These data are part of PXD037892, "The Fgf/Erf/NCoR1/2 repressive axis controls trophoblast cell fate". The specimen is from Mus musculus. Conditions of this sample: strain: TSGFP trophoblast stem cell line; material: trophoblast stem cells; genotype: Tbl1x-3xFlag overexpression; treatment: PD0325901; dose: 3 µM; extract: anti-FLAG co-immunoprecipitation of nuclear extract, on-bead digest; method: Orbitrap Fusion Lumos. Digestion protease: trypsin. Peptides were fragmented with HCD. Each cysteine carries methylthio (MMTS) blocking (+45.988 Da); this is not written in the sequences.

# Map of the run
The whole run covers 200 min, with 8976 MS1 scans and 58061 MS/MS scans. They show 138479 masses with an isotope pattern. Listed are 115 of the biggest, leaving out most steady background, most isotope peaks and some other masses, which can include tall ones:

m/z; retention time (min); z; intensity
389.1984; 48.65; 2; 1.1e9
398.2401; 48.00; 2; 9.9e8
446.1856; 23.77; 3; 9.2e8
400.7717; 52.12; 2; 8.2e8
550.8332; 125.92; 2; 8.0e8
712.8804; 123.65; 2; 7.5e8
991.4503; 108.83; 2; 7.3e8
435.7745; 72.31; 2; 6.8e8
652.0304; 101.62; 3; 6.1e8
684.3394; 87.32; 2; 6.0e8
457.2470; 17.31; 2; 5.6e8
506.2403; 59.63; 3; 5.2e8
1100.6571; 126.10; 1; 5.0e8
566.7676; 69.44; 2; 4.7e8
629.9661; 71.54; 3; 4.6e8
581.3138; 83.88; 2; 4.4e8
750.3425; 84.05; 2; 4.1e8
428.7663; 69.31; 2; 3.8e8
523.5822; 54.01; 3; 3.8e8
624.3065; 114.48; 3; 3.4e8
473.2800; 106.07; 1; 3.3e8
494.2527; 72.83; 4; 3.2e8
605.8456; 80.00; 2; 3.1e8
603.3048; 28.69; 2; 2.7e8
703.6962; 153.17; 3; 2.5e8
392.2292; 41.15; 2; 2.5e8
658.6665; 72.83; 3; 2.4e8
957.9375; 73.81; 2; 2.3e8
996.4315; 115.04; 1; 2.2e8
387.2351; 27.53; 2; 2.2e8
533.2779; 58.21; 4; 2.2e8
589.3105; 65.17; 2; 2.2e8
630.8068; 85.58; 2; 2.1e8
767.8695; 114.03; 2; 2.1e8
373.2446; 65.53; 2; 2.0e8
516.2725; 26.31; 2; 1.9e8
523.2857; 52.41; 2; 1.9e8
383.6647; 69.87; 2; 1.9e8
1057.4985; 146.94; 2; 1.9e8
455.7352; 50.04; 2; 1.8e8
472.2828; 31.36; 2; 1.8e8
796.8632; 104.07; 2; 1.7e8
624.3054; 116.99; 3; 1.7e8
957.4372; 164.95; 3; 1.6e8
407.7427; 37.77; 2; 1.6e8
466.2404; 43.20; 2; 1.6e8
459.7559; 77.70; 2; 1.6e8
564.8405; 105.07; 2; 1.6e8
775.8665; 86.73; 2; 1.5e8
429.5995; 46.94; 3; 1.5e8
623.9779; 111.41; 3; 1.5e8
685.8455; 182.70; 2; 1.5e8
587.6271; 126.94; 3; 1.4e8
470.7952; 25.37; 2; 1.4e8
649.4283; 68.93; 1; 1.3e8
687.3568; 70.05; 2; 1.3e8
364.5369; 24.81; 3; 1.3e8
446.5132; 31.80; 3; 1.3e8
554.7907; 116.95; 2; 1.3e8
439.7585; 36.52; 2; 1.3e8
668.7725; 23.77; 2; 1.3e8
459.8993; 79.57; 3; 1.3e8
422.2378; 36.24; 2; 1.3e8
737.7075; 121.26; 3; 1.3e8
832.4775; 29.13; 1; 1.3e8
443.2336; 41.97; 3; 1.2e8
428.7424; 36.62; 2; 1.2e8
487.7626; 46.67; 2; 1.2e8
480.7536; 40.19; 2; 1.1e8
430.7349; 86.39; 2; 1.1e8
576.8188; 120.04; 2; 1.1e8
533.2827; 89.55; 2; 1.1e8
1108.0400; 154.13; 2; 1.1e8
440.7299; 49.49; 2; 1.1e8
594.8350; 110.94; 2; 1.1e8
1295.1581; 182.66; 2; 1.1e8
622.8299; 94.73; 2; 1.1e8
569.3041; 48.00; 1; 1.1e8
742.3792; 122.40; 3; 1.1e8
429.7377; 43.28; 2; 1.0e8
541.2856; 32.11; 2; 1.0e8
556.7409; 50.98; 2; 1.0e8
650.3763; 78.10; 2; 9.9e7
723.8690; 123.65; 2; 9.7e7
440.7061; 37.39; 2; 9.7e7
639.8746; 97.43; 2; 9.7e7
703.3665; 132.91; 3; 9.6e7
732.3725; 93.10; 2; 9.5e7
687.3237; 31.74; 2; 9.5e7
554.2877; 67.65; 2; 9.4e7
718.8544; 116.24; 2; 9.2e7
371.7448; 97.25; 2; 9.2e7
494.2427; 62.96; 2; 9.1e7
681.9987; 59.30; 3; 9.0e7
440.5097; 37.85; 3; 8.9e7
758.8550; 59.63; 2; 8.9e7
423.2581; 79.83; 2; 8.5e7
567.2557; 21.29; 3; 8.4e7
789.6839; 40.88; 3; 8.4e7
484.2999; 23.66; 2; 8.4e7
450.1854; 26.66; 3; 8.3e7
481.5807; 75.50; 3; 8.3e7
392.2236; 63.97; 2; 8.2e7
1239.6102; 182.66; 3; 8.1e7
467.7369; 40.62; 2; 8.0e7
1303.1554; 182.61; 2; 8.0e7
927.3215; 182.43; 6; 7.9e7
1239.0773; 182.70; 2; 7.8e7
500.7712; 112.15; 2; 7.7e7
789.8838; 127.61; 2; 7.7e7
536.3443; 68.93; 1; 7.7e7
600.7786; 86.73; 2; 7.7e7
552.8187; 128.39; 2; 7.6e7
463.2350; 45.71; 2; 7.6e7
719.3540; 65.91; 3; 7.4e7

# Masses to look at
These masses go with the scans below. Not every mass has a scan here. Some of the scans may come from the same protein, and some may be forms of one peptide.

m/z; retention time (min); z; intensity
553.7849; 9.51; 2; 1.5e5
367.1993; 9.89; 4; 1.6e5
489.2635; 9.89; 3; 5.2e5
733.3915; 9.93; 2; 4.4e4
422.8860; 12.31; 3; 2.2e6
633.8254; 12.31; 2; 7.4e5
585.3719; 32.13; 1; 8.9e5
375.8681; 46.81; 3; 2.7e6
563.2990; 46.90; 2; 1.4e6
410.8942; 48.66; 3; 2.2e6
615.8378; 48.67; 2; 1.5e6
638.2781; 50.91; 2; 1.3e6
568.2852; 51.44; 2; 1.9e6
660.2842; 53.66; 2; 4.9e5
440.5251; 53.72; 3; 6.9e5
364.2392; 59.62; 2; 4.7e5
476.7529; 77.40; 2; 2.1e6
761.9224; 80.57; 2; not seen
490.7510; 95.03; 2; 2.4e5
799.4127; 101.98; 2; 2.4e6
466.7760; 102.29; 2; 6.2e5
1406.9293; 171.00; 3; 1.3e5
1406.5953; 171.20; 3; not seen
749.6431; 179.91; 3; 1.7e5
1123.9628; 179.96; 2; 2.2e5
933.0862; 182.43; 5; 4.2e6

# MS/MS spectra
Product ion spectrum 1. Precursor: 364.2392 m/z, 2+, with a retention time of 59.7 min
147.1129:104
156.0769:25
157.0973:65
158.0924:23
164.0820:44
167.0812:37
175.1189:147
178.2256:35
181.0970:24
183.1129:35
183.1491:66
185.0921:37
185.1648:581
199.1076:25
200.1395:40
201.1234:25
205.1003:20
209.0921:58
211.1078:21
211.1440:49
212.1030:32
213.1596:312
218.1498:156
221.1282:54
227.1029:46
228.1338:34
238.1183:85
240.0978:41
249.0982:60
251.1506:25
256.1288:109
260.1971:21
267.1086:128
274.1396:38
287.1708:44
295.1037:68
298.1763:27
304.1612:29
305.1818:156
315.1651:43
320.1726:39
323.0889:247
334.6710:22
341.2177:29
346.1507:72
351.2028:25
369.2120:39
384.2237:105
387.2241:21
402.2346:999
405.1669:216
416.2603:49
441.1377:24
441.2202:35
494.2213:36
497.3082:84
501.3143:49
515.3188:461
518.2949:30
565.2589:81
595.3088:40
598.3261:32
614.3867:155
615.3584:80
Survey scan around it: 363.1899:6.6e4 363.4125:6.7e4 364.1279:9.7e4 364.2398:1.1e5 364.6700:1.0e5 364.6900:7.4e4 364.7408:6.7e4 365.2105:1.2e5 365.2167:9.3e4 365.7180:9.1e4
Possible peptides:
1) IVIPSAK - very strong
Fragment ions: [(147.1129, "y1"), (157.0973, "internal-PS-CO"), (167.0812, "internal-PS-H2O"), (183.1491, "internal-IP-CO"), (185.0921, "internal-PS"), (185.1648, "a2"), (200.1395, "y2-H2O"), (201.1234, "y2-NH3"), (211.1440, "internal-IP"), (213.1596, "b2"), (218.1498, "y2"), (238.1183, "internal-PSA-H2O"), (256.1288, "internal-PSA"), (287.1708, "y3-H2O"), (298.1763, "internal-IPS"), (305.1818, "y3"), (369.2120, "internal-IPSA"), (384.2237, "y4-H2O"), (402.2346, "y4"), (497.3082, "y5-H2O"), (515.3188, "y5"), (614.3867, "y6")]

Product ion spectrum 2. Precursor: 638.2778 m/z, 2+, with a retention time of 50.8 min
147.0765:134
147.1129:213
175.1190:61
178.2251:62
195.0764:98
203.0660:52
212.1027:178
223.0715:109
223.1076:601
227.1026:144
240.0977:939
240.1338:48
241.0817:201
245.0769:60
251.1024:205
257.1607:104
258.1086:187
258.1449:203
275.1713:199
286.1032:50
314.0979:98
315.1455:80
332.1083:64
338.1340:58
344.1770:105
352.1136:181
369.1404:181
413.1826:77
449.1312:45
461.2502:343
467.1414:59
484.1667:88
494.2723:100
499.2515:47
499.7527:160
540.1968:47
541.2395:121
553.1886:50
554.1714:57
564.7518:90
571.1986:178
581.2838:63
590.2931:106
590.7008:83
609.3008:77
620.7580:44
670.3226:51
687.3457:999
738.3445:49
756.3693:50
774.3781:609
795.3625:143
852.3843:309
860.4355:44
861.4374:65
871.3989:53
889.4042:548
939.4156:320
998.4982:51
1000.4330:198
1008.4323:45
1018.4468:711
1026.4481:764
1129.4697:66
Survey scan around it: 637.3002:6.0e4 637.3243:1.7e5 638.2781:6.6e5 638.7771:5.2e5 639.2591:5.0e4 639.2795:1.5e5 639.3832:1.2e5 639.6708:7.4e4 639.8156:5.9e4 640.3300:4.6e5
Possible peptides:
1) EQEDSPEWQK - very strong
Fragment ions: [(147.1129, "y1"), (203.0660, "internal-DS"), (227.1026, "internal-PE"), (240.0977, "b2-H2O"), (241.0817, "b2-NH3"), (245.0769, "internal-ED"), (257.1607, "y2-H2O"), (258.1086, "b2"), (258.1449, "y2-NH3"), (275.1713, "y2"), (314.0979, "internal-EDS-H2O"), (315.1455, "internal-WQ"), (332.1083, "internal-EDS"), (344.1770, "y5++"), (369.1404, "b3-H2O"), (413.1826, "internal-PEW"), (461.2502, "y3"), (484.1667, "b4-H2O"), (541.2395, "internal-PEWQ"), (564.7518, "y9-H2O++"), (571.1986, "b5-H2O"), (590.2931, "y4"), (670.3226, "y5-NH3"), (687.3457, "y5"), (756.3693, "y6-H2O"), (774.3781, "y6"), (871.3989, "y7-H2O"), (889.4042, "y7"), (1000.4330, "y8-H2O"), (1018.4468, "y8"), (1129.4697, "y9-NH3")]

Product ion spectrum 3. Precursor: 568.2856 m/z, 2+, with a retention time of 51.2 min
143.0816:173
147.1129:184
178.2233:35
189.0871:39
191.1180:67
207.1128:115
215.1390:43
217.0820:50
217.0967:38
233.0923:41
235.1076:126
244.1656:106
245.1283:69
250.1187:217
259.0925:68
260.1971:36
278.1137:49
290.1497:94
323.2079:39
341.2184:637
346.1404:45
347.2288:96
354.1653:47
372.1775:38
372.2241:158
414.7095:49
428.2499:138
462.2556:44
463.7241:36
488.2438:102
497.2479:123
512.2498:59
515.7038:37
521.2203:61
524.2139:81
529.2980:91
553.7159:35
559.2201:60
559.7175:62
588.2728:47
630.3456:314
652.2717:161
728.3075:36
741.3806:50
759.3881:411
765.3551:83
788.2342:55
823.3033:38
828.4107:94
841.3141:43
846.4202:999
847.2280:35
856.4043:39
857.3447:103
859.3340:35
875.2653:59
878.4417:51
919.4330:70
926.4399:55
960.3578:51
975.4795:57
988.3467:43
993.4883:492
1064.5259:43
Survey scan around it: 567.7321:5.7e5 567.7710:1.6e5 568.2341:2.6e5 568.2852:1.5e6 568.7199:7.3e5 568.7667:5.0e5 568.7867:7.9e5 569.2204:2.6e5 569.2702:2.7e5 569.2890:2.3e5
Possible peptides:
1) AAFSETTSPPK - very strong
Fragment ions: [(143.0816, "b2"), (147.1129, "y1"), (189.0871, "internal-TS"), (207.1128, "internal-FS-CO"), (217.0820, "internal-SE"), (217.0967, "internal-FS-H2O"), (235.1076, "internal-FS"), (244.1656, "y2"), (290.1497, "b3"), (323.2079, "y3-H2O"), (341.2184, "y3"), (414.7095, "y8-H2O++"), (428.2499, "y4"), (488.2438, "y9-H2O++"), (497.2479, "y9++"), (529.2980, "y5"), (630.3456, "y6"), (741.3806, "y7-H2O"), (759.3881, "y7"), (828.4107, "y8-H2O"), (846.4202, "y8"), (975.4795, "y9-H2O"), (993.4883, "y9"), (1064.5259, "y10")]

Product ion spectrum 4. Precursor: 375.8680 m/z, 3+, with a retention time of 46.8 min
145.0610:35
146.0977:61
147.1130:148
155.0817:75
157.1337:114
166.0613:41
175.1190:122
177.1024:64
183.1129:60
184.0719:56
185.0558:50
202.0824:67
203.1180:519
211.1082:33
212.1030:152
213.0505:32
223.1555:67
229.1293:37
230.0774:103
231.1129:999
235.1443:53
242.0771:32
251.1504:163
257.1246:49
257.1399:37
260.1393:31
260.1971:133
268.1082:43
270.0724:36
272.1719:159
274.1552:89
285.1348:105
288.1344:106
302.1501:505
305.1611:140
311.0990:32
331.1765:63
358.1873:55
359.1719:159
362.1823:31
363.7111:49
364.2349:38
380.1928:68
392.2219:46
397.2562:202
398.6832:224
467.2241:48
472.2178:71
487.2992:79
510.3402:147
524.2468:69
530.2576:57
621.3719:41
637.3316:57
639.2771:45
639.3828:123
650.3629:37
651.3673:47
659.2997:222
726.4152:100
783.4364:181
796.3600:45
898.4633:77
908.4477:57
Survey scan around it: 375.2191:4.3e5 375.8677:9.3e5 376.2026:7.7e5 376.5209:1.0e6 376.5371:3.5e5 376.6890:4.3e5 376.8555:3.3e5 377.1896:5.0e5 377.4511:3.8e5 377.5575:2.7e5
Possible peptides:
1) INDGSEIHIK - very strong
Fragment ions: [(147.1130, "y1"), (211.1082, "b2-NH3"), (260.1971, "y2"), (363.7111, "y6++"), (392.2219, "y7++"), (397.2562, "y3"), (510.3402, "y4"), (621.3719, "y5-H2O"), (639.3828, "y5"), (726.4152, "y6"), (783.4364, "y7"), (898.4633, "y8")]

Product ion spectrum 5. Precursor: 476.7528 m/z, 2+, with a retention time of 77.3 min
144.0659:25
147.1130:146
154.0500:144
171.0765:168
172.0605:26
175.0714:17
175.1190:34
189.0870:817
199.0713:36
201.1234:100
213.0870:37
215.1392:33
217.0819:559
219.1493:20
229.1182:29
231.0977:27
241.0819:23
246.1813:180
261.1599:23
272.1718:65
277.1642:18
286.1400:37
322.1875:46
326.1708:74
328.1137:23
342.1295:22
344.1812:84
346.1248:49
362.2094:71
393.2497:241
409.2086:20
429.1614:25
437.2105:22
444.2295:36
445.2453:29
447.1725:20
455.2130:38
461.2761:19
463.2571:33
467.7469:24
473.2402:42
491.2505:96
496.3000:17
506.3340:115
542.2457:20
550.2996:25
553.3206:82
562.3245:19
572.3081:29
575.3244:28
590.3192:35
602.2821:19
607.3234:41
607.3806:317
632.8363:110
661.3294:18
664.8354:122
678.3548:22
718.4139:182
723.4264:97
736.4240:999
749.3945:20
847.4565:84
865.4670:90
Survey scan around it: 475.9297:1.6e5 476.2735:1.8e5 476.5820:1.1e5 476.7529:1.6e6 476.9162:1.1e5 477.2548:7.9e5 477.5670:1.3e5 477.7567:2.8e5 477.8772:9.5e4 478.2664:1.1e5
Possible peptides:
1) SEETLFVK - very strong
Fragment ions: [(147.1130, "y1"), (189.0870, "a2"), (199.0713, "b2-H2O"), (213.0870, "internal-ET-H2O"), (215.1392, "internal-TL"), (217.0819, "b2"), (231.0977, "internal-ET"), (246.1813, "y2"), (261.1599, "internal-LF"), (326.1708, "internal-ETL-H2O"), (328.1137, "b3-H2O"), (344.1812, "internal-ETL"), (346.1248, "b3"), (362.2094, "internal-TLF"), (393.2497, "y3"), (429.1614, "b4-H2O"), (447.1725, "b4"), (461.2761, "internal-TLFV"), (467.7469, "precursor-H2O++"), (491.2505, "internal-ETLF"), (506.3340, "y4"), (542.2457, "b5-H2O"), (607.3806, "y5"), (718.4139, "y6-H2O"), (736.4240, "y6"), (847.4565, "y7-H2O"), (865.4670, "y7")]

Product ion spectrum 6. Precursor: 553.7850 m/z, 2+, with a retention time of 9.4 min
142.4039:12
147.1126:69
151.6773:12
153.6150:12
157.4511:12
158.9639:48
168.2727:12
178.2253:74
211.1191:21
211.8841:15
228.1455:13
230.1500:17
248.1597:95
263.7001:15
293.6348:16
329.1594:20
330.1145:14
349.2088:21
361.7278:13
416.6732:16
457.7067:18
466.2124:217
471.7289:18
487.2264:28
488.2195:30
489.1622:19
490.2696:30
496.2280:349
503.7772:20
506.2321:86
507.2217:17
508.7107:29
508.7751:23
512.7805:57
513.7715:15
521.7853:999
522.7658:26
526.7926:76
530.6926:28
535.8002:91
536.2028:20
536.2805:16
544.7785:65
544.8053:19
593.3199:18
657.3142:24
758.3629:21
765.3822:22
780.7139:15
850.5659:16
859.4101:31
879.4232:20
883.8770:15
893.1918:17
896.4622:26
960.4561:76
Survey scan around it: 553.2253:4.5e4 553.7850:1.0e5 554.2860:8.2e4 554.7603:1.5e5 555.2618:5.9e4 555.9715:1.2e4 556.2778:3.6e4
Possible peptides:
1) ARNPAM(ox)TTTK - very strong
Fragment ions: [(147.1126, "y1"), (211.1191, "b2-NH3"), (228.1455, "b2"), (230.1500, "y2-H2O"), (248.1597, "y2"), (329.1594, "b6++"), (349.2088, "y3"), (471.7289, "b9-H2O++"), (521.7853, "precursor-CH4SO++"), (544.7785, "precursor-H2O++"), (657.3142, "b6"), (758.3629, "b7"), (765.3822, "y7"), (859.4101, "b8"), (879.4232, "y8"), (896.4622, "b9-CH4SO"), (960.4561, "b9")]

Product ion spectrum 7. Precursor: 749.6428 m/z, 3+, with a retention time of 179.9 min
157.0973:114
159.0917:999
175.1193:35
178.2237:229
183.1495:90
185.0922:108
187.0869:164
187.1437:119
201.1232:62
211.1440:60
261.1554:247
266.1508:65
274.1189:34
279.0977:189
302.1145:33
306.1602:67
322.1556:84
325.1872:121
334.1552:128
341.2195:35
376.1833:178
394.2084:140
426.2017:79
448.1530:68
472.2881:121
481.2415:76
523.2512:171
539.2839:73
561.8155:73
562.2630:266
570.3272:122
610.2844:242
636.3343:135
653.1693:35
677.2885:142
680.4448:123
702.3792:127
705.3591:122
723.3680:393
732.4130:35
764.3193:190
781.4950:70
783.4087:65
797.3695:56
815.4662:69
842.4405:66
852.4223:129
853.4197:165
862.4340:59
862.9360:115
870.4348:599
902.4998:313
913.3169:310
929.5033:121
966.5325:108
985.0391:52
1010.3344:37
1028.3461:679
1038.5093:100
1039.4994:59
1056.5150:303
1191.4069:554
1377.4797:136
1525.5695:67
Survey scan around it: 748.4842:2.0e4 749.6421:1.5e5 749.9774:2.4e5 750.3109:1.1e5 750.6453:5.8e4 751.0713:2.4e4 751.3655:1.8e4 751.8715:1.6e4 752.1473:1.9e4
Possible peptides:
1) SPPAQEIFWYDCSDWDNK - very strong
Fragment ions: [(157.0973, "a2"), (159.0917, "imm W"), (185.0922, "b2"), (261.1554, "y2"), (266.1508, "internal-PPA"), (274.1189, "internal-DW-CO"), (279.0977, "internal-YD"), (302.1145, "internal-DW"), (306.1602, "internal-FW-CO"), (334.1552, "internal-FW"), (376.1833, "y3"), (394.2084, "internal-PPAQ"), (426.2017, "internal-PAQE"), (448.1530, "y7-H2O++"), (481.2415, "b5"), (523.2512, "internal-PPAQE"), (539.2839, "internal-PAQEI"), (562.2630, "y4"), (610.2844, "b6"), (636.3343, "internal-PPAQEI"), (677.2885, "y5"), (705.3591, "b7-H2O"), (723.3680, "b7"), (764.3193, "y6"), (842.4405, "a8"), (852.4223, "b8-H2O"), (870.4348, "b8"), (913.3169, "y7"), (1010.3344, "y8-H2O"), (1028.3461, "y8"), (1038.5093, "b9-H2O"), (1056.5150, "b9"), (1191.4069, "y9"), (1377.4797, "y10")]

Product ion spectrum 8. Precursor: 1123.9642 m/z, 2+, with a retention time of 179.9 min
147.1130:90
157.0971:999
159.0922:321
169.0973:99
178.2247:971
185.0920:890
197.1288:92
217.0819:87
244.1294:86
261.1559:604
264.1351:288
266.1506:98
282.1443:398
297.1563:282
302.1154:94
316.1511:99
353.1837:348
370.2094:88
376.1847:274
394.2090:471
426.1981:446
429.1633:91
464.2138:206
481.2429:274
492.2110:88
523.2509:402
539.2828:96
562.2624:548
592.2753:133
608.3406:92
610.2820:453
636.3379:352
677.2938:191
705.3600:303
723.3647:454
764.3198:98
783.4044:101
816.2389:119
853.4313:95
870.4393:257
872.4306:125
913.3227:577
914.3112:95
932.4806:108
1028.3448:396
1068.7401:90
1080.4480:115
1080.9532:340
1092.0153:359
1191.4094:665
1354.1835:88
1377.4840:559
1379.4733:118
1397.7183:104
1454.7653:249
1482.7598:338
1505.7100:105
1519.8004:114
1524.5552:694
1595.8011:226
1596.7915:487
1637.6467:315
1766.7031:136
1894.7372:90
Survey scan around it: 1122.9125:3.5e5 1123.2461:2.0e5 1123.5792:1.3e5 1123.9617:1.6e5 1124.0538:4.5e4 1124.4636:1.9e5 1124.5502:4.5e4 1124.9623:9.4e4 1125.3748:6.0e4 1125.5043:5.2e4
The same neutral mass as scan 7, at another charge and at about the same time. The peaks in common include scan 7's y3, y4, y5, y6, y7, y8, y9 and y10.
Possible peptides:
1) SPPAQEIFWYDCSDWDNK - very strong
Fragment ions: [(147.1130, "y1"), (157.0971, "a2"), (159.0922, "imm W"), (169.0973, "internal-PA"), (185.0920, "b2"), (244.1294, "y2-NH3"), (261.1559, "y2"), (264.1351, "b3-H2O"), (266.1506, "internal-PPA"), (282.1443, "b3"), (297.1563, "internal-PAQ"), (302.1154, "internal-DW"), (353.1837, "b4"), (376.1847, "y3"), (394.2090, "internal-PPAQ"), (426.1981, "internal-PAQE"), (464.2138, "b5-NH3"), (481.2429, "b5"), (523.2509, "internal-PPAQE"), (539.2828, "internal-PAQEI"), (562.2624, "y4"), (592.2753, "b6-H2O"), (610.2820, "b6"), (636.3379, "internal-PPAQEI"), (677.2938, "y5"), (705.3600, "b7-H2O"), (723.3647, "b7"), (764.3198, "y6"), (870.4393, "b8"), (913.3227, "y7"), (1028.3448, "y8"), (1080.4480, "y17++"), (1191.4094, "y9"), (1377.4840, "y10"), (1524.5552, "y11"), (1637.6467, "y12"), (1766.7031, "y13"), (1894.7372, "y14")]

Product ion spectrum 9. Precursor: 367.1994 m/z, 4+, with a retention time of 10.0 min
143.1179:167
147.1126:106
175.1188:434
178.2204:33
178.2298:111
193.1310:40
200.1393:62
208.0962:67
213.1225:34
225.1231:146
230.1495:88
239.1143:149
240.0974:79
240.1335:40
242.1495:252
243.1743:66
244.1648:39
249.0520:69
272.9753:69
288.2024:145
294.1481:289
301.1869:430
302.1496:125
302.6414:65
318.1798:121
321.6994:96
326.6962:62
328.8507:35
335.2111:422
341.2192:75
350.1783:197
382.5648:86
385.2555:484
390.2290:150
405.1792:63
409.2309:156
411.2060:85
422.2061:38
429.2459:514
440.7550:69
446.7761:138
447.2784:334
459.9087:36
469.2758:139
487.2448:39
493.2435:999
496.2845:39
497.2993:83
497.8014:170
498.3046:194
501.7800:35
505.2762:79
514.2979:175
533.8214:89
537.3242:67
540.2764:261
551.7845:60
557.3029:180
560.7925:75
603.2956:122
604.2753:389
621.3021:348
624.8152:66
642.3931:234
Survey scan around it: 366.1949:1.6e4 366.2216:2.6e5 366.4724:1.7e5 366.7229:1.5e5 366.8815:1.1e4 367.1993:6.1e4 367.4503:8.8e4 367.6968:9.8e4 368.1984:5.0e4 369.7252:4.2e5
Possible peptides:
1) AKEQETHKEPIR - very strong
Fragment ions: [(175.1188, "y1"), (193.1310, "y3++"), (200.1393, "b2"), (288.2024, "y2"), (301.1869, "a3"), (321.6994, "y5++"), (385.2555, "y3"), (390.2290, "y6++"), (440.7550, "y7++"), (496.2845, "y4-H2O"), (505.2762, "y8++"), (514.2979, "y4"), (560.7925, "y9-NH3++"), (624.8152, "y10-H2O++"), (642.3931, "y5")]

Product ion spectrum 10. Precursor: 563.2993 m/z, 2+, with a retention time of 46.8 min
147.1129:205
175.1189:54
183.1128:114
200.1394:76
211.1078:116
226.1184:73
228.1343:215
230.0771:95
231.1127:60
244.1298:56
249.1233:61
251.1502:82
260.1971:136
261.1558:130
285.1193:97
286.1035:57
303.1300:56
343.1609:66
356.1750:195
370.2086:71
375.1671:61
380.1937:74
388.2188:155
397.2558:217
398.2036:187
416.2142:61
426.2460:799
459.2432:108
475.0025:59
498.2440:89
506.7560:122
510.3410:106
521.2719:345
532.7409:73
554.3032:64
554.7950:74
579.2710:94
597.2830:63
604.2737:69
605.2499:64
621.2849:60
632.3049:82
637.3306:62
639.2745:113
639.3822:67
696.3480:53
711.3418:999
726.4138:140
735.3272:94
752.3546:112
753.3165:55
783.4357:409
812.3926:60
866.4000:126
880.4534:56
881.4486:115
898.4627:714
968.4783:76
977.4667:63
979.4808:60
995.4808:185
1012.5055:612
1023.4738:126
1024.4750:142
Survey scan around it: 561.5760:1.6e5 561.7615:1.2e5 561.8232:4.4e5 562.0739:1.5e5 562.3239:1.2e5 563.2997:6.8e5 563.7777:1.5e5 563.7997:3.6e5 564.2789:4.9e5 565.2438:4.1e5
Same neutral mass as scan 4, in a different charge state and at about the same time. Shared peaks include that scan's y1, y2, y3, y4, y5, y6, y7 and y8.
Possible peptides:
1) INDGSEIHIK - very strong
Fragment ions: [(147.1129, "y1"), (200.1394, "a2"), (211.1078, "b2-NH3"), (228.1343, "b2"), (230.0771, "internal-ND"), (251.1502, "internal-IH"), (260.1971, "y2"), (343.1609, "b3"), (380.1937, "internal-EIH"), (397.2558, "y3"), (498.2440, "y9-NH3++"), (506.7560, "y9++"), (510.3410, "y4"), (639.3822, "y5"), (726.4138, "y6"), (783.4357, "y7"), (866.4000, "b8"), (880.4534, "y8-H2O"), (898.4627, "y8"), (979.4808, "b9"), (995.4808, "y9-NH3"), (1012.5055, "y9")]

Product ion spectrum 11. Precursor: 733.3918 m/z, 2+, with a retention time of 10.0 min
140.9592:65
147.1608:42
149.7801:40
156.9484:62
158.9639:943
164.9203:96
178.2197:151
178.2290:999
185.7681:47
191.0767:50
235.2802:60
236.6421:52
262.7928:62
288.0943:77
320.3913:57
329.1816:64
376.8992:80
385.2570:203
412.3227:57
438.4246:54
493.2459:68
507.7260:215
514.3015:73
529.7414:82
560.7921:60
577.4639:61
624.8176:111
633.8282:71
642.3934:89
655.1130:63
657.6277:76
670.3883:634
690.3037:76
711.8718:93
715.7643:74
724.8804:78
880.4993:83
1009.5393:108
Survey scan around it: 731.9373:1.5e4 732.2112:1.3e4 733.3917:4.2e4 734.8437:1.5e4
The same neutral mass as scan 9, at another charge and at about the same time. The peaks in common include scan 9's y3, y4 and y5.
Possible peptides:
1) AKEQETHKEPIR - very strong
Fragment ions: [(329.1816, "b3"), (385.2570, "y3"), (514.3015, "y4"), (560.7921, "y9-NH3++"), (624.8176, "y10-H2O++"), (633.8282, "y10++"), (642.3934, "y5"), (724.8804, "precursor-NH3++"), (880.4993, "y7"), (1009.5393, "y8")]

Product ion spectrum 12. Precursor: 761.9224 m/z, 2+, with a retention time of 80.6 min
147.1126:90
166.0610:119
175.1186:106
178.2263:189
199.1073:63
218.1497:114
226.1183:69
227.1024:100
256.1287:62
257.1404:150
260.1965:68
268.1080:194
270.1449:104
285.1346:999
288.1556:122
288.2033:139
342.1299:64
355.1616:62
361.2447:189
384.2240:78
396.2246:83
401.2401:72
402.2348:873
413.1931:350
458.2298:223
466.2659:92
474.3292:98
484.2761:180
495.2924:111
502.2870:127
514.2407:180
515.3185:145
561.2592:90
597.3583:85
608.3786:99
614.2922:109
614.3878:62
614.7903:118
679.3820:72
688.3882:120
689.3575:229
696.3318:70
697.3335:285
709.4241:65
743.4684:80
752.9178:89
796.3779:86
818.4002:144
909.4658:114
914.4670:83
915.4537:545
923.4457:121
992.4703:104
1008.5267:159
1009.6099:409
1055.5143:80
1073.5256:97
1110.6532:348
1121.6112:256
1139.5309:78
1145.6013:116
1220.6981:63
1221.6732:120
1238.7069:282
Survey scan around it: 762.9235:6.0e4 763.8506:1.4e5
Compared with scan 1, this peptide measures about 795.37 Da heavier. Recurring here: that scan's y1, y2, y4, y5 and y6. Moved by the same mass: scan 1's b2 to 1008.5267 (b9 here).
Possible peptides:
1) FHQTPANIVIPSAK - very strong
Fragment ions: [(147.1126, "y1"), (199.1073, "internal-TP"), (218.1497, "y2"), (256.1287, "internal-PSA"), (257.1404, "a2"), (270.1449, "internal-TPA"), (285.1346, "b2"), (288.1556, "y3-NH3"), (384.2240, "y4-H2O"), (396.2246, "internal-PANI"), (402.2348, "y4"), (413.1931, "b3"), (495.2924, "internal-PANIV"), (514.2407, "b4"), (515.3185, "y5"), (597.3583, "y6-NH3"), (608.3786, "internal-PANIVI"), (614.3878, "y6"), (679.3820, "y13-H2O++"), (688.3882, "y13++"), (752.9178, "precursor-H2O++"), (796.3779, "b7"), (909.4658, "b8"), (1008.5267, "b9"), (1009.6099, "y10"), (1110.6532, "y11"), (1121.6112, "b10"), (1220.6981, "y12-H2O"), (1221.6732, "y12-NH3"), (1238.7069, "y12")]

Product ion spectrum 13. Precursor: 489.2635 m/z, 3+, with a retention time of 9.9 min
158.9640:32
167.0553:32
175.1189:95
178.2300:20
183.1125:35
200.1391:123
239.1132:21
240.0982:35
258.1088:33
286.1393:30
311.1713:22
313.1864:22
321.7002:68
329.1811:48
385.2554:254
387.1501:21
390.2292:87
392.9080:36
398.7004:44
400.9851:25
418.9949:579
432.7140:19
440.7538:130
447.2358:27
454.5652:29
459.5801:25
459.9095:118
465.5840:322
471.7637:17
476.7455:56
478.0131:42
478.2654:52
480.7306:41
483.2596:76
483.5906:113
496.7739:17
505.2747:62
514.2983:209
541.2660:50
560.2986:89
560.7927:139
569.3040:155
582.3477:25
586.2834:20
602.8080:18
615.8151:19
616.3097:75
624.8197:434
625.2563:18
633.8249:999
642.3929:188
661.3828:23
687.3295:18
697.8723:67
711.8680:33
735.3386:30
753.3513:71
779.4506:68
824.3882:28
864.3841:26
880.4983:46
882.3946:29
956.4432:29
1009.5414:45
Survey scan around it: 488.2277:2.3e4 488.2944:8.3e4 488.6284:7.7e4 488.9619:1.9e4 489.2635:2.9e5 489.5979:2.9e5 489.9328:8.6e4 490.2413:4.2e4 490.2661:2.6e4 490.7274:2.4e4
The same neutral mass as scan 9, in a different charge state and at about the same time. The peaks in common include scan 9's y1, y3, y4, y5, y5++, y6++, y7++ and y8++.
Possible peptides:
1) AKEQETHKEPIR - very strong
Fragment ions: [(175.1189, "y1"), (183.1125, "b2-NH3"), (200.1391, "b2"), (239.1132, "internal-TH"), (240.0982, "internal-EQ-H2O"), (258.1088, "internal-EQ"), (311.1713, "b3-H2O"), (313.1864, "y5-NH3++"), (321.7002, "y5++"), (329.1811, "b3"), (385.2554, "y3"), (387.1501, "internal-EQE"), (390.2292, "y6++"), (440.7538, "y7++"), (465.5840, "y11+++"), (476.7455, "b8++"), (483.2596, "precursor-H2O+++"), (483.5906, "precursor-NH3+++"), (505.2747, "y8++"), (514.2983, "y4"), (541.2660, "b9++"), (560.2986, "y9-H2O++"), (560.7927, "y9-NH3++"), (569.3040, "y9++"), (586.2834, "b5"), (624.8197, "y10-H2O++"), (633.8249, "y10++"), (642.3929, "y5"), (687.3295, "b6"), (697.8723, "y11++"), (779.4506, "y6"), (824.3882, "b7"), (880.4983, "y7"), (1009.5414, "y8")]

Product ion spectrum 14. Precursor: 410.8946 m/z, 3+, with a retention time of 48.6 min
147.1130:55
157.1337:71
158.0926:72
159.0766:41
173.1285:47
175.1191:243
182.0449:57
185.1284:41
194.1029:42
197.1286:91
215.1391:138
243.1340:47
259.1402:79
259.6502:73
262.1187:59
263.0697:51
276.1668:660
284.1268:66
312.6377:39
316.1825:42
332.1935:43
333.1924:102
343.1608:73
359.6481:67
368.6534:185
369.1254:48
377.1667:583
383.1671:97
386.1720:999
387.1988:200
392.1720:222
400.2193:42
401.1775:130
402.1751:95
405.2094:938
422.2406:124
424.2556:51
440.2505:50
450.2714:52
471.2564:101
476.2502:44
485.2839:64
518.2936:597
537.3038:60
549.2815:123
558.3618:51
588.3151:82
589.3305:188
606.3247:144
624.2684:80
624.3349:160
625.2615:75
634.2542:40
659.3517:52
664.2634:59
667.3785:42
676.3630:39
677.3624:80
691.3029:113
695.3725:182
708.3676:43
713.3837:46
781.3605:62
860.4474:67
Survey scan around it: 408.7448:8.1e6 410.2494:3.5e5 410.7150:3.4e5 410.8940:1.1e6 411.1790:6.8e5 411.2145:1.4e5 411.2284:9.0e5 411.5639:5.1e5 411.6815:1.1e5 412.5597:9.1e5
Possible peptides:
1) EIKPSSALETR - very strong
Fragment ions: [(157.1337, "internal-AL-CO"), (158.0926, "y1-NH3"), (159.0766, "internal-SA"), (175.1191, "y1"), (185.1284, "internal-AL"), (194.1029, "y3-H2O++"), (215.1391, "a2"), (243.1340, "b2"), (259.1402, "y2-NH3"), (259.6502, "y4++"), (276.1668, "y2"), (343.1608, "internal-PSSA"), (387.1988, "y3-H2O"), (400.2193, "internal-KPSS"), (405.2094, "y3"), (450.2714, "b4-H2O"), (518.2936, "y4"), (537.3038, "b5-H2O"), (589.3305, "y5"), (624.3349, "b6-H2O"), (676.3630, "y6"), (695.3725, "b7-H2O"), (713.3837, "b7"), (860.4474, "y8")]

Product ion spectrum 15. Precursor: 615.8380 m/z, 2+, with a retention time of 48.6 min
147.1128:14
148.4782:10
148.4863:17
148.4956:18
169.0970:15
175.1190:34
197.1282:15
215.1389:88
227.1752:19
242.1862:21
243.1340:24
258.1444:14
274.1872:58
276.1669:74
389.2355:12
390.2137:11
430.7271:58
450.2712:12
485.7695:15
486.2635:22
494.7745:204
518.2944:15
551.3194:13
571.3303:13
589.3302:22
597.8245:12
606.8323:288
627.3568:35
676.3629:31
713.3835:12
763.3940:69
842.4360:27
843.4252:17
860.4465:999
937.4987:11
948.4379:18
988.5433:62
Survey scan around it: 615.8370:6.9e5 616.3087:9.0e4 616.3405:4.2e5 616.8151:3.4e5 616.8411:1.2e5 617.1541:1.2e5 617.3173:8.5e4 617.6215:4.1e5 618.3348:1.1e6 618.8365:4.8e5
Same neutral mass as scan 14, at another charge and at about the same time. Shared peaks include scan 14's b2, b7, y1, y2, y4, y5, y6 and y8.
Possible peptides:
1) EIKPSSALETR - very strong
Fragment ions: [(175.1190, "y1"), (215.1389, "a2"), (242.1862, "internal-IK"), (243.1340, "b2"), (276.1669, "y2"), (430.7271, "y8++"), (450.2712, "b4-H2O"), (485.7695, "y9-H2O++"), (486.2635, "y9-NH3++"), (494.7745, "y9++"), (518.2944, "y4"), (551.3194, "y10++"), (589.3302, "y5"), (606.8323, "precursor-H2O++"), (676.3629, "y6"), (713.3835, "b7"), (763.3940, "y7"), (842.4360, "y8-H2O"), (843.4252, "y8-NH3"), (860.4465, "y8"), (937.4987, "b9-H2O"), (988.5433, "y9")]

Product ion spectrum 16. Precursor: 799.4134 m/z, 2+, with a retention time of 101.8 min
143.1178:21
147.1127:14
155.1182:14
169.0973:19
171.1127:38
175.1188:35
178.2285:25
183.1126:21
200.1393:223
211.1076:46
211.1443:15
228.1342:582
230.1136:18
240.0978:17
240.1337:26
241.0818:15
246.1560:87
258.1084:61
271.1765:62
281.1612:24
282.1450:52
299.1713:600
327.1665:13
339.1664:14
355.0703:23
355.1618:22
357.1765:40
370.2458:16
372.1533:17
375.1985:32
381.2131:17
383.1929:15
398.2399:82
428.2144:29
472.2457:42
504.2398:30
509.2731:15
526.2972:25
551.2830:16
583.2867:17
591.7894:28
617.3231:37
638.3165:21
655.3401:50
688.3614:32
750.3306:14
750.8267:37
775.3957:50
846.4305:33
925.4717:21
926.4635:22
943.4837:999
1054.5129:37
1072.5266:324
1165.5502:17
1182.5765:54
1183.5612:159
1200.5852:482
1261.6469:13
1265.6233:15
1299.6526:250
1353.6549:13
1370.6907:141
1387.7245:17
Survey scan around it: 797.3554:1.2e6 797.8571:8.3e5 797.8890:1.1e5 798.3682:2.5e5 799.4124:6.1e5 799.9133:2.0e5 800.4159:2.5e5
Possible peptides:
1) NLAVQEPASALEEAR - very strong
Fragment ions: [(143.1178, "internal-AV-CO"), (169.0973, "internal-PA"), (171.1127, "internal-AV"), (175.1188, "y1"), (200.1393, "a2"), (211.1076, "b2-NH3"), (228.1342, "b2"), (230.1136, "internal-ASA"), (240.0978, "internal-QE-H2O"), (246.1560, "y2"), (258.1084, "internal-QE"), (271.1765, "a3"), (281.1612, "b3-H2O"), (282.1450, "b3-NH3"), (299.1713, "b3"), (327.1665, "internal-PASA"), (339.1664, "internal-VQE-H2O"), (355.1618, "internal-QEP"), (357.1765, "internal-VQE"), (370.2458, "a4"), (375.1985, "y3"), (381.2131, "b4-NH3"), (398.2399, "b4"), (428.2144, "internal-AVQE"), (472.2457, "y9++"), (504.2398, "y4"), (509.2731, "b5-NH3"), (526.2972, "b5"), (591.7894, "y11-H2O++"), (617.3231, "y5"), (638.3165, "b6-NH3"), (655.3401, "b6"), (688.3614, "y6"), (775.3957, "y7"), (846.4305, "y8"), (925.4717, "y9-H2O"), (926.4635, "y9-NH3"), (943.4837, "y9"), (1054.5129, "y10-H2O"), (1072.5266, "y10"), (1182.5765, "y11-H2O"), (1183.5612, "y11-NH3"), (1200.5852, "y11"), (1299.6526, "y12"), (1353.6549, "y13-NH3"), (1370.6907, "y13")]

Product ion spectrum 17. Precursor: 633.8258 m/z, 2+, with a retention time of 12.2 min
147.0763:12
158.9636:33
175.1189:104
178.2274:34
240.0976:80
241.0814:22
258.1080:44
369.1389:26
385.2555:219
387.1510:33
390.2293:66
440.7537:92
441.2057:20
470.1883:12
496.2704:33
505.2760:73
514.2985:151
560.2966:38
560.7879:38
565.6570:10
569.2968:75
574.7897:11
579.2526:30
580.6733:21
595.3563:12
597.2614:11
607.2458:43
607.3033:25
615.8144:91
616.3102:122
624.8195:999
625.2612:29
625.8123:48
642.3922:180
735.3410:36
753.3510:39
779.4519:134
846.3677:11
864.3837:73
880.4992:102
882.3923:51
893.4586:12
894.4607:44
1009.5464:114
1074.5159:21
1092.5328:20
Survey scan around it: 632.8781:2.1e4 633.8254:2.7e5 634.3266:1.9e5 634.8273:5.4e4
Against scan 9, the neutral mass is about 199.13 Da lighter. Shared peaks include that scan's y1, y3, y4, y5, y6++, y7++ and y8++.
Possible peptides:
1) EQETHKEPIR - very strong
Fragment ions: [(175.1189, "y1"), (240.0976, "b2-H2O"), (241.0814, "b2-NH3"), (258.1080, "b2"), (369.1389, "b3-H2O"), (385.2555, "y3"), (387.1510, "b3"), (390.2293, "y6++"), (440.7537, "y7++"), (470.1883, "b4-H2O"), (496.2704, "y8-H2O++"), (505.2760, "y8++"), (514.2985, "y4"), (560.2966, "y9-H2O++"), (560.7879, "y9-NH3++"), (597.2614, "a5"), (607.2458, "b5-H2O"), (624.8195, "precursor-H2O++"), (625.2612, "b5"), (642.3922, "y5"), (735.3410, "b6-H2O"), (753.3510, "b6"), (779.4519, "y6"), (864.3837, "b7-H2O"), (880.4992, "y7"), (882.3923, "b7"), (1009.5464, "y8"), (1074.5159, "b9-H2O"), (1092.5328, "b9")]

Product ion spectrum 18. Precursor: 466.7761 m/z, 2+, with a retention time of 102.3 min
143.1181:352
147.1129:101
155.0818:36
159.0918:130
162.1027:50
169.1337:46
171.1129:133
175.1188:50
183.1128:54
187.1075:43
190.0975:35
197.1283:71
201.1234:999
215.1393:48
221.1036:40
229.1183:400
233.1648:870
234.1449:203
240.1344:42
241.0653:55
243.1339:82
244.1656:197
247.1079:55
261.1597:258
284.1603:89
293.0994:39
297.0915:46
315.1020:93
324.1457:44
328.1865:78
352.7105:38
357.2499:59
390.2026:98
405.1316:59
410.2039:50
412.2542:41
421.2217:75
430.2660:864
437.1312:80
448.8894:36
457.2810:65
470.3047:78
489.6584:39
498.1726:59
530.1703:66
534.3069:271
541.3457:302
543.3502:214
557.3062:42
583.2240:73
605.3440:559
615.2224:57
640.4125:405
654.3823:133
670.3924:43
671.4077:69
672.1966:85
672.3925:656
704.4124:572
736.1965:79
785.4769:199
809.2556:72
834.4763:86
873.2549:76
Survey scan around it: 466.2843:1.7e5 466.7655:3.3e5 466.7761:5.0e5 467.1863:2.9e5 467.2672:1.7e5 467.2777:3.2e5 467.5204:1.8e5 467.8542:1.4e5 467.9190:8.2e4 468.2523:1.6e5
Possible peptides:
1) FLEIPVSK - very strong
Fragment ions: [(147.1129, "y1"), (233.1648, "a2"), (234.1449, "y2"), (261.1597, "b2"), (284.1603, "internal-PVS"), (328.1865, "y6-NH3++"), (390.2026, "b3"), (412.2542, "y4-H2O"), (430.2660, "y4"), (543.3502, "y5"), (654.3823, "y6-H2O"), (672.3925, "y6"), (785.4769, "y7")]
Probably mixed in: DIVALM(ox)VR [z=2] - y1 175.1188, b2 229.1183, y3 421.2217, y4 534.3069, y5 605.3440, y6 704.4124

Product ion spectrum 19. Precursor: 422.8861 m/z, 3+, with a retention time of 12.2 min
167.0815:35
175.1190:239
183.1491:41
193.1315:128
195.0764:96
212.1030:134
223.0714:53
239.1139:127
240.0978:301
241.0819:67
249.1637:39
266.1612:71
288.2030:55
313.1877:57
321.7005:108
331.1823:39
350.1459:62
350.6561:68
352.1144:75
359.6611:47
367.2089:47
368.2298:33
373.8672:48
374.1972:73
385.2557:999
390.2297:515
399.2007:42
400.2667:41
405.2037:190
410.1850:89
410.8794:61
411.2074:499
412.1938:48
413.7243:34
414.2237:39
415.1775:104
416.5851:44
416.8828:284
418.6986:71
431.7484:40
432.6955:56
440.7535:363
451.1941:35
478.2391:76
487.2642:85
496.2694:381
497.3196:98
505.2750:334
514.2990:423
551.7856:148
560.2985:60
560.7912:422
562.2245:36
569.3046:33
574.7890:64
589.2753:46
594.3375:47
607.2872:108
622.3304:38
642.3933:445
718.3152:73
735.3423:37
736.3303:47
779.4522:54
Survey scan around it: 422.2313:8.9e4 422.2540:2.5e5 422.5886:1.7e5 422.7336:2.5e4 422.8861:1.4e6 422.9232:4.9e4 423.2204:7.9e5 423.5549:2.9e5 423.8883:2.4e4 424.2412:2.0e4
Same neutral mass as scan 17, at another charge and at about the same time. Shared peaks include that scan's y1, y3, y4, y5, y6, y6++, y7++ and y8++.
Possible peptides:
1) EQETHKEPIR - very strong
Fragment ions: [(175.1190, "y1"), (193.1315, "y3++"), (239.1139, "internal-TH"), (240.0978, "b2-H2O"), (241.0819, "b2-NH3"), (266.1612, "internal-HK"), (288.2030, "y2"), (313.1877, "y5-NH3++"), (321.7005, "y5++"), (367.2089, "internal-THK"), (368.2298, "y3-NH3"), (385.2557, "y3"), (390.2297, "y6++"), (416.8828, "precursor-H2O+++"), (431.7484, "y7-H2O++"), (432.6955, "b7-H2O++"), (440.7535, "y7++"), (496.2694, "y8-H2O++"), (505.2750, "y8++"), (514.2990, "y4"), (560.2985, "y9-H2O++"), (560.7912, "y9-NH3++"), (569.3046, "y9++"), (642.3933, "y5"), (735.3423, "b6-H2O"), (736.3303, "b6-NH3"), (779.4522, "y6")]

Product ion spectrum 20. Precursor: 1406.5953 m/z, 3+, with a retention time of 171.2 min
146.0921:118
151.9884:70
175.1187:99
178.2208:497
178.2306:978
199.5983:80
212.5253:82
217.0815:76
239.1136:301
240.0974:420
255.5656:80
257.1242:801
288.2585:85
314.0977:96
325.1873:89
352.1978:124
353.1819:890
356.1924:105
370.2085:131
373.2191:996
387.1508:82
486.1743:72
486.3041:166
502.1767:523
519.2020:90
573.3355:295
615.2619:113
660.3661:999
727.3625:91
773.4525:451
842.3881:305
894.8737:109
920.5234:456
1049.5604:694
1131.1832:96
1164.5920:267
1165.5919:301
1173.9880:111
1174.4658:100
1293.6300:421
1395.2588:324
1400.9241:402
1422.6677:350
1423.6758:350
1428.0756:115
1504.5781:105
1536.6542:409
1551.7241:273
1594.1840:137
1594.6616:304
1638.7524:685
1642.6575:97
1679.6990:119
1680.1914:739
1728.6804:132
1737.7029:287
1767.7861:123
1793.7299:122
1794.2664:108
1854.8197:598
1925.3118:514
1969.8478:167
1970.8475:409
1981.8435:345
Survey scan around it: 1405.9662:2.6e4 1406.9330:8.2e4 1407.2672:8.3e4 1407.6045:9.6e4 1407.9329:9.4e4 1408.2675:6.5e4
Possible peptides:
1) QQLCLLDGDDRDQEEEESVDSESEEEDEFISSLPTR - very strong
Fragment ions: [(175.1187, "y1"), (217.0815, "internal-ES"), (239.1136, "b2-H2O"), (240.0974, "b2-NH3"), (257.1242, "b2"), (352.1978, "b3-H2O"), (353.1819, "b3-NH3"), (356.1924, "y3-NH3"), (370.2085, "b3"), (373.2191, "y3"), (387.1508, "internal-QEE"), (486.3041, "y4"), (502.1767, "b4-NH3"), (519.2020, "b4"), (573.3355, "y5"), (615.2619, "b5-NH3"), (660.3661, "y6"), (727.3625, "b6-H2O"), (773.4525, "y7"), (842.3881, "b7-H2O"), (920.5234, "y8"), (1049.5604, "y9"), (1164.5920, "y10"), (1165.5919, "y10 isotope"), (1293.6300, "y11"), (1400.9241, "precursor-NH3+++"), (1422.6677, "y12"), (1423.6758, "y12 isotope"), (1551.7241, "y13"), (1638.7524, "y14"), (1642.6575, "y28-NH3++"), (1679.6990, "y29++"), (1728.6804, "y30-NH3++"), (1767.7861, "y15"), (1793.7299, "y31++"), (1854.8197, "y16"), (1969.8478, "y17")]

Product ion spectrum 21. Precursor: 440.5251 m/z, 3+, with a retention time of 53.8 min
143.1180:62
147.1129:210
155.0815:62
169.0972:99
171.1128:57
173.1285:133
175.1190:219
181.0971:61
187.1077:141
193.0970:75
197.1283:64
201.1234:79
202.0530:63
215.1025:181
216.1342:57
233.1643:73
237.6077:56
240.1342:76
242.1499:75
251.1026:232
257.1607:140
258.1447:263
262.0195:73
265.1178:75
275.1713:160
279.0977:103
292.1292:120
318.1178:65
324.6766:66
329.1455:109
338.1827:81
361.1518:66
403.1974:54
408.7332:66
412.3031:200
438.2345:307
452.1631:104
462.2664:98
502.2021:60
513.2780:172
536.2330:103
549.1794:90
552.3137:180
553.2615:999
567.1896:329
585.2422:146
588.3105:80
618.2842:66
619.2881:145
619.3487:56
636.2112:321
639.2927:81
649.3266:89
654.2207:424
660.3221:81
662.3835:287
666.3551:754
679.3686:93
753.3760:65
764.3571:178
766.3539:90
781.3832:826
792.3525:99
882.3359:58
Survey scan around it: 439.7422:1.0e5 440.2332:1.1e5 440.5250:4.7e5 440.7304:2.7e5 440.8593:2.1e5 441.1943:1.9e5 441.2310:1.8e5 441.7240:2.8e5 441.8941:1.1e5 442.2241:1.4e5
Possible peptides:
1) KSSCDSLDYQK - very strong
Fragment ions: [(147.1129, "y1"), (173.1285, "internal-SL-CO"), (201.1234, "internal-SL"), (216.1342, "b2"), (251.1026, "internal-DY-CO"), (257.1607, "y2-H2O"), (258.1447, "y2-NH3"), (275.1713, "y2"), (279.0977, "internal-DY"), (292.1292, "internal-YQ"), (438.2345, "y3"), (452.1631, "b4"), (536.2330, "y4-NH3"), (549.1794, "b5-H2O"), (553.2615, "y4"), (567.1896, "b5"), (636.2112, "b6-H2O"), (654.2207, "b6"), (753.3760, "y6"), (882.3359, "b8")]

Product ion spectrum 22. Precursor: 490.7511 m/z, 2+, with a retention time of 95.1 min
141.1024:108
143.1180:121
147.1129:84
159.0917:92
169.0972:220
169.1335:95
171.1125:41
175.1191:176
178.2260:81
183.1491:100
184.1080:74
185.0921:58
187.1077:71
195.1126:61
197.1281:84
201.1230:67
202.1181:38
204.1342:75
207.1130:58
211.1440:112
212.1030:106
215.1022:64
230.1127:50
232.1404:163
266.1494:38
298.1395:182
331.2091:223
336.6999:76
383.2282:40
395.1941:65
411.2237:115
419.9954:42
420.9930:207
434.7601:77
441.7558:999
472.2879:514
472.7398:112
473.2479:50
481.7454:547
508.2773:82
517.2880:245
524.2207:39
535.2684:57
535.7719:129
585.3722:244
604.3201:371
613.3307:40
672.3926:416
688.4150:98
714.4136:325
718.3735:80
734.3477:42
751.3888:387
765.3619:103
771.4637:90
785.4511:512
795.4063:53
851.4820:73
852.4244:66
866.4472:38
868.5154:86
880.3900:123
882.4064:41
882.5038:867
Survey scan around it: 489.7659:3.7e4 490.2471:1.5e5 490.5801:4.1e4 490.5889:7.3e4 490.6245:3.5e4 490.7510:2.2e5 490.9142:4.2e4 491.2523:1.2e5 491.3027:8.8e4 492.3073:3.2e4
Possible peptides:
1) QTFSWVGR - very strong
Fragment ions: [(159.0917, "imm W"), (175.1191, "y1"), (202.1181, "a2"), (212.1030, "b2-H2O"), (230.1127, "b2"), (232.1404, "y2"), (331.2091, "y3"), (481.7454, "precursor-H2O++"), (517.2880, "y4"), (604.3201, "y5"), (751.3888, "y6")]

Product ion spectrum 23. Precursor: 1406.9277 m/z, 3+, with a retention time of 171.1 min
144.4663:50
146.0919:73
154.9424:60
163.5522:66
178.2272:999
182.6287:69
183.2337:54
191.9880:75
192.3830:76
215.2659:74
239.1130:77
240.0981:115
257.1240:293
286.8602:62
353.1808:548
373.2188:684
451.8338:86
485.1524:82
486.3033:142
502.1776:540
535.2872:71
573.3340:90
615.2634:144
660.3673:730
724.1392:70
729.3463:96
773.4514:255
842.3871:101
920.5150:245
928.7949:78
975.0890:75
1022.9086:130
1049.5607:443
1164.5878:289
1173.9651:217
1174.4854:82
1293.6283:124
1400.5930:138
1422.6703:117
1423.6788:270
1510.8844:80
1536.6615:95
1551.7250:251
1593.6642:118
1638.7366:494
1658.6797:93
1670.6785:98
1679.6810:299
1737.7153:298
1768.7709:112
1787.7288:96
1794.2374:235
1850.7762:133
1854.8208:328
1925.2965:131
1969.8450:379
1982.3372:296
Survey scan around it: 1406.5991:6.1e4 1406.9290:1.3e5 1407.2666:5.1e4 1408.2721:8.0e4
Compared with scan 20, the neutral mass is about 1.00 Da heavier. Shared peaks include that scan's y9, y10, y11, y12, y13, y14, y16 and y17. Moved by the same mass, divided by the ion's charge: that scan's y31++ to 1794.2374.
Possible peptides:
1) QQLCLLDGDDRDQ(deam)EEEESVDSESEEEDEFISSLPTR - strong
Fragment ions: [(239.1130, "b2-H2O"), (240.0981, "b2-NH3"), (257.1240, "b2"), (353.1808, "b3-NH3"), (373.2188, "y3"), (486.3033, "y4"), (502.1776, "b4-NH3"), (573.3340, "y5"), (615.2634, "b5-NH3"), (660.3673, "y6"), (773.4514, "y7"), (842.3871, "b7-H2O"), (920.5150, "y8"), (1049.5607, "y9"), (1164.5878, "y10"), (1173.9651, "b20-H2O++"), (1293.6283, "y11"), (1400.5930, "b12-H2O"), (1422.6703, "y12"), (1551.7250, "y13"), (1638.7366, "y14"), (1658.6797, "b14-H2O"), (1787.7288, "b15-H2O"), (1794.2374, "y31++"), (1850.7762, "y32++"), (1854.8208, "y16"), (1925.2965, "y33++"), (1969.8450, "y17")]

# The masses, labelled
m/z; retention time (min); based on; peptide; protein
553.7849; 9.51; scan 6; ARNPAM(ox)TTTK; Orc1
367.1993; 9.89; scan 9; AKEQETHKEPIR; Orc1
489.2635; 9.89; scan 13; AKEQETHKEPIR; Orc1
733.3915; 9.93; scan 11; AKEQETHKEPIR; Orc1
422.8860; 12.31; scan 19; EQETHKEPIR; Orc1
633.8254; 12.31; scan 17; EQETHKEPIR; Orc1
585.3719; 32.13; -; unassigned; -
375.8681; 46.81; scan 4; INDGSEIHIK; Orc1
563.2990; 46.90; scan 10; INDGSEIHIK; Orc1
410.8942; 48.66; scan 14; EIKPSSALETR; Orc1
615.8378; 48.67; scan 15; EIKPSSALETR; Orc1
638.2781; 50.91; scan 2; EQEDSPEWQK; Orc1
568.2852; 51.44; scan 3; AAFSETTSPPK; Orc1
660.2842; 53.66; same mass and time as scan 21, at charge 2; KSSCDSLDYQK; Orc1
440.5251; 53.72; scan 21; KSSCDSLDYQK; Orc1
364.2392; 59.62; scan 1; IVIPSAK; a variant or close relative of Orc1
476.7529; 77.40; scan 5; SEETLFVK; Orc1
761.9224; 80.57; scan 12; FHQTPANIVIPSAK; a variant or close relative of Orc1
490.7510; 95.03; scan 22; QTFSWVGR; Orc1
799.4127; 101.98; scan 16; NLAVQEPASALEEAR; Orc1
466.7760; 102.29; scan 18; FLEIPVSK; Orc1
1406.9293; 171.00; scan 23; QQLCLLDGDDRDQ(deam)EEEESVDSESEEEDEFISSLPTR; Orc1
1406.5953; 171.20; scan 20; QQLCLLDGDDRDQEEEESVDSESEEEDEFISSLPTR; Orc1
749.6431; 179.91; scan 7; SPPAQEIFWYDCSDWDNK; Orc1
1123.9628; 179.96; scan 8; SPPAQEIFWYDCSDWDNK; Orc1
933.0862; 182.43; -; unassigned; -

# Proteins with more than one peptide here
- Scans 1, 2, 3, 4, 5, 6, 7, 8, 9, 10, 11, 12, 13, 14, 15, 16, 17, 18, 19, 20, 21, 22 and 23: 16 peptides of Origin recognition complex subunit 1 (Orc1, Q9Z1N2) or of its close relatives.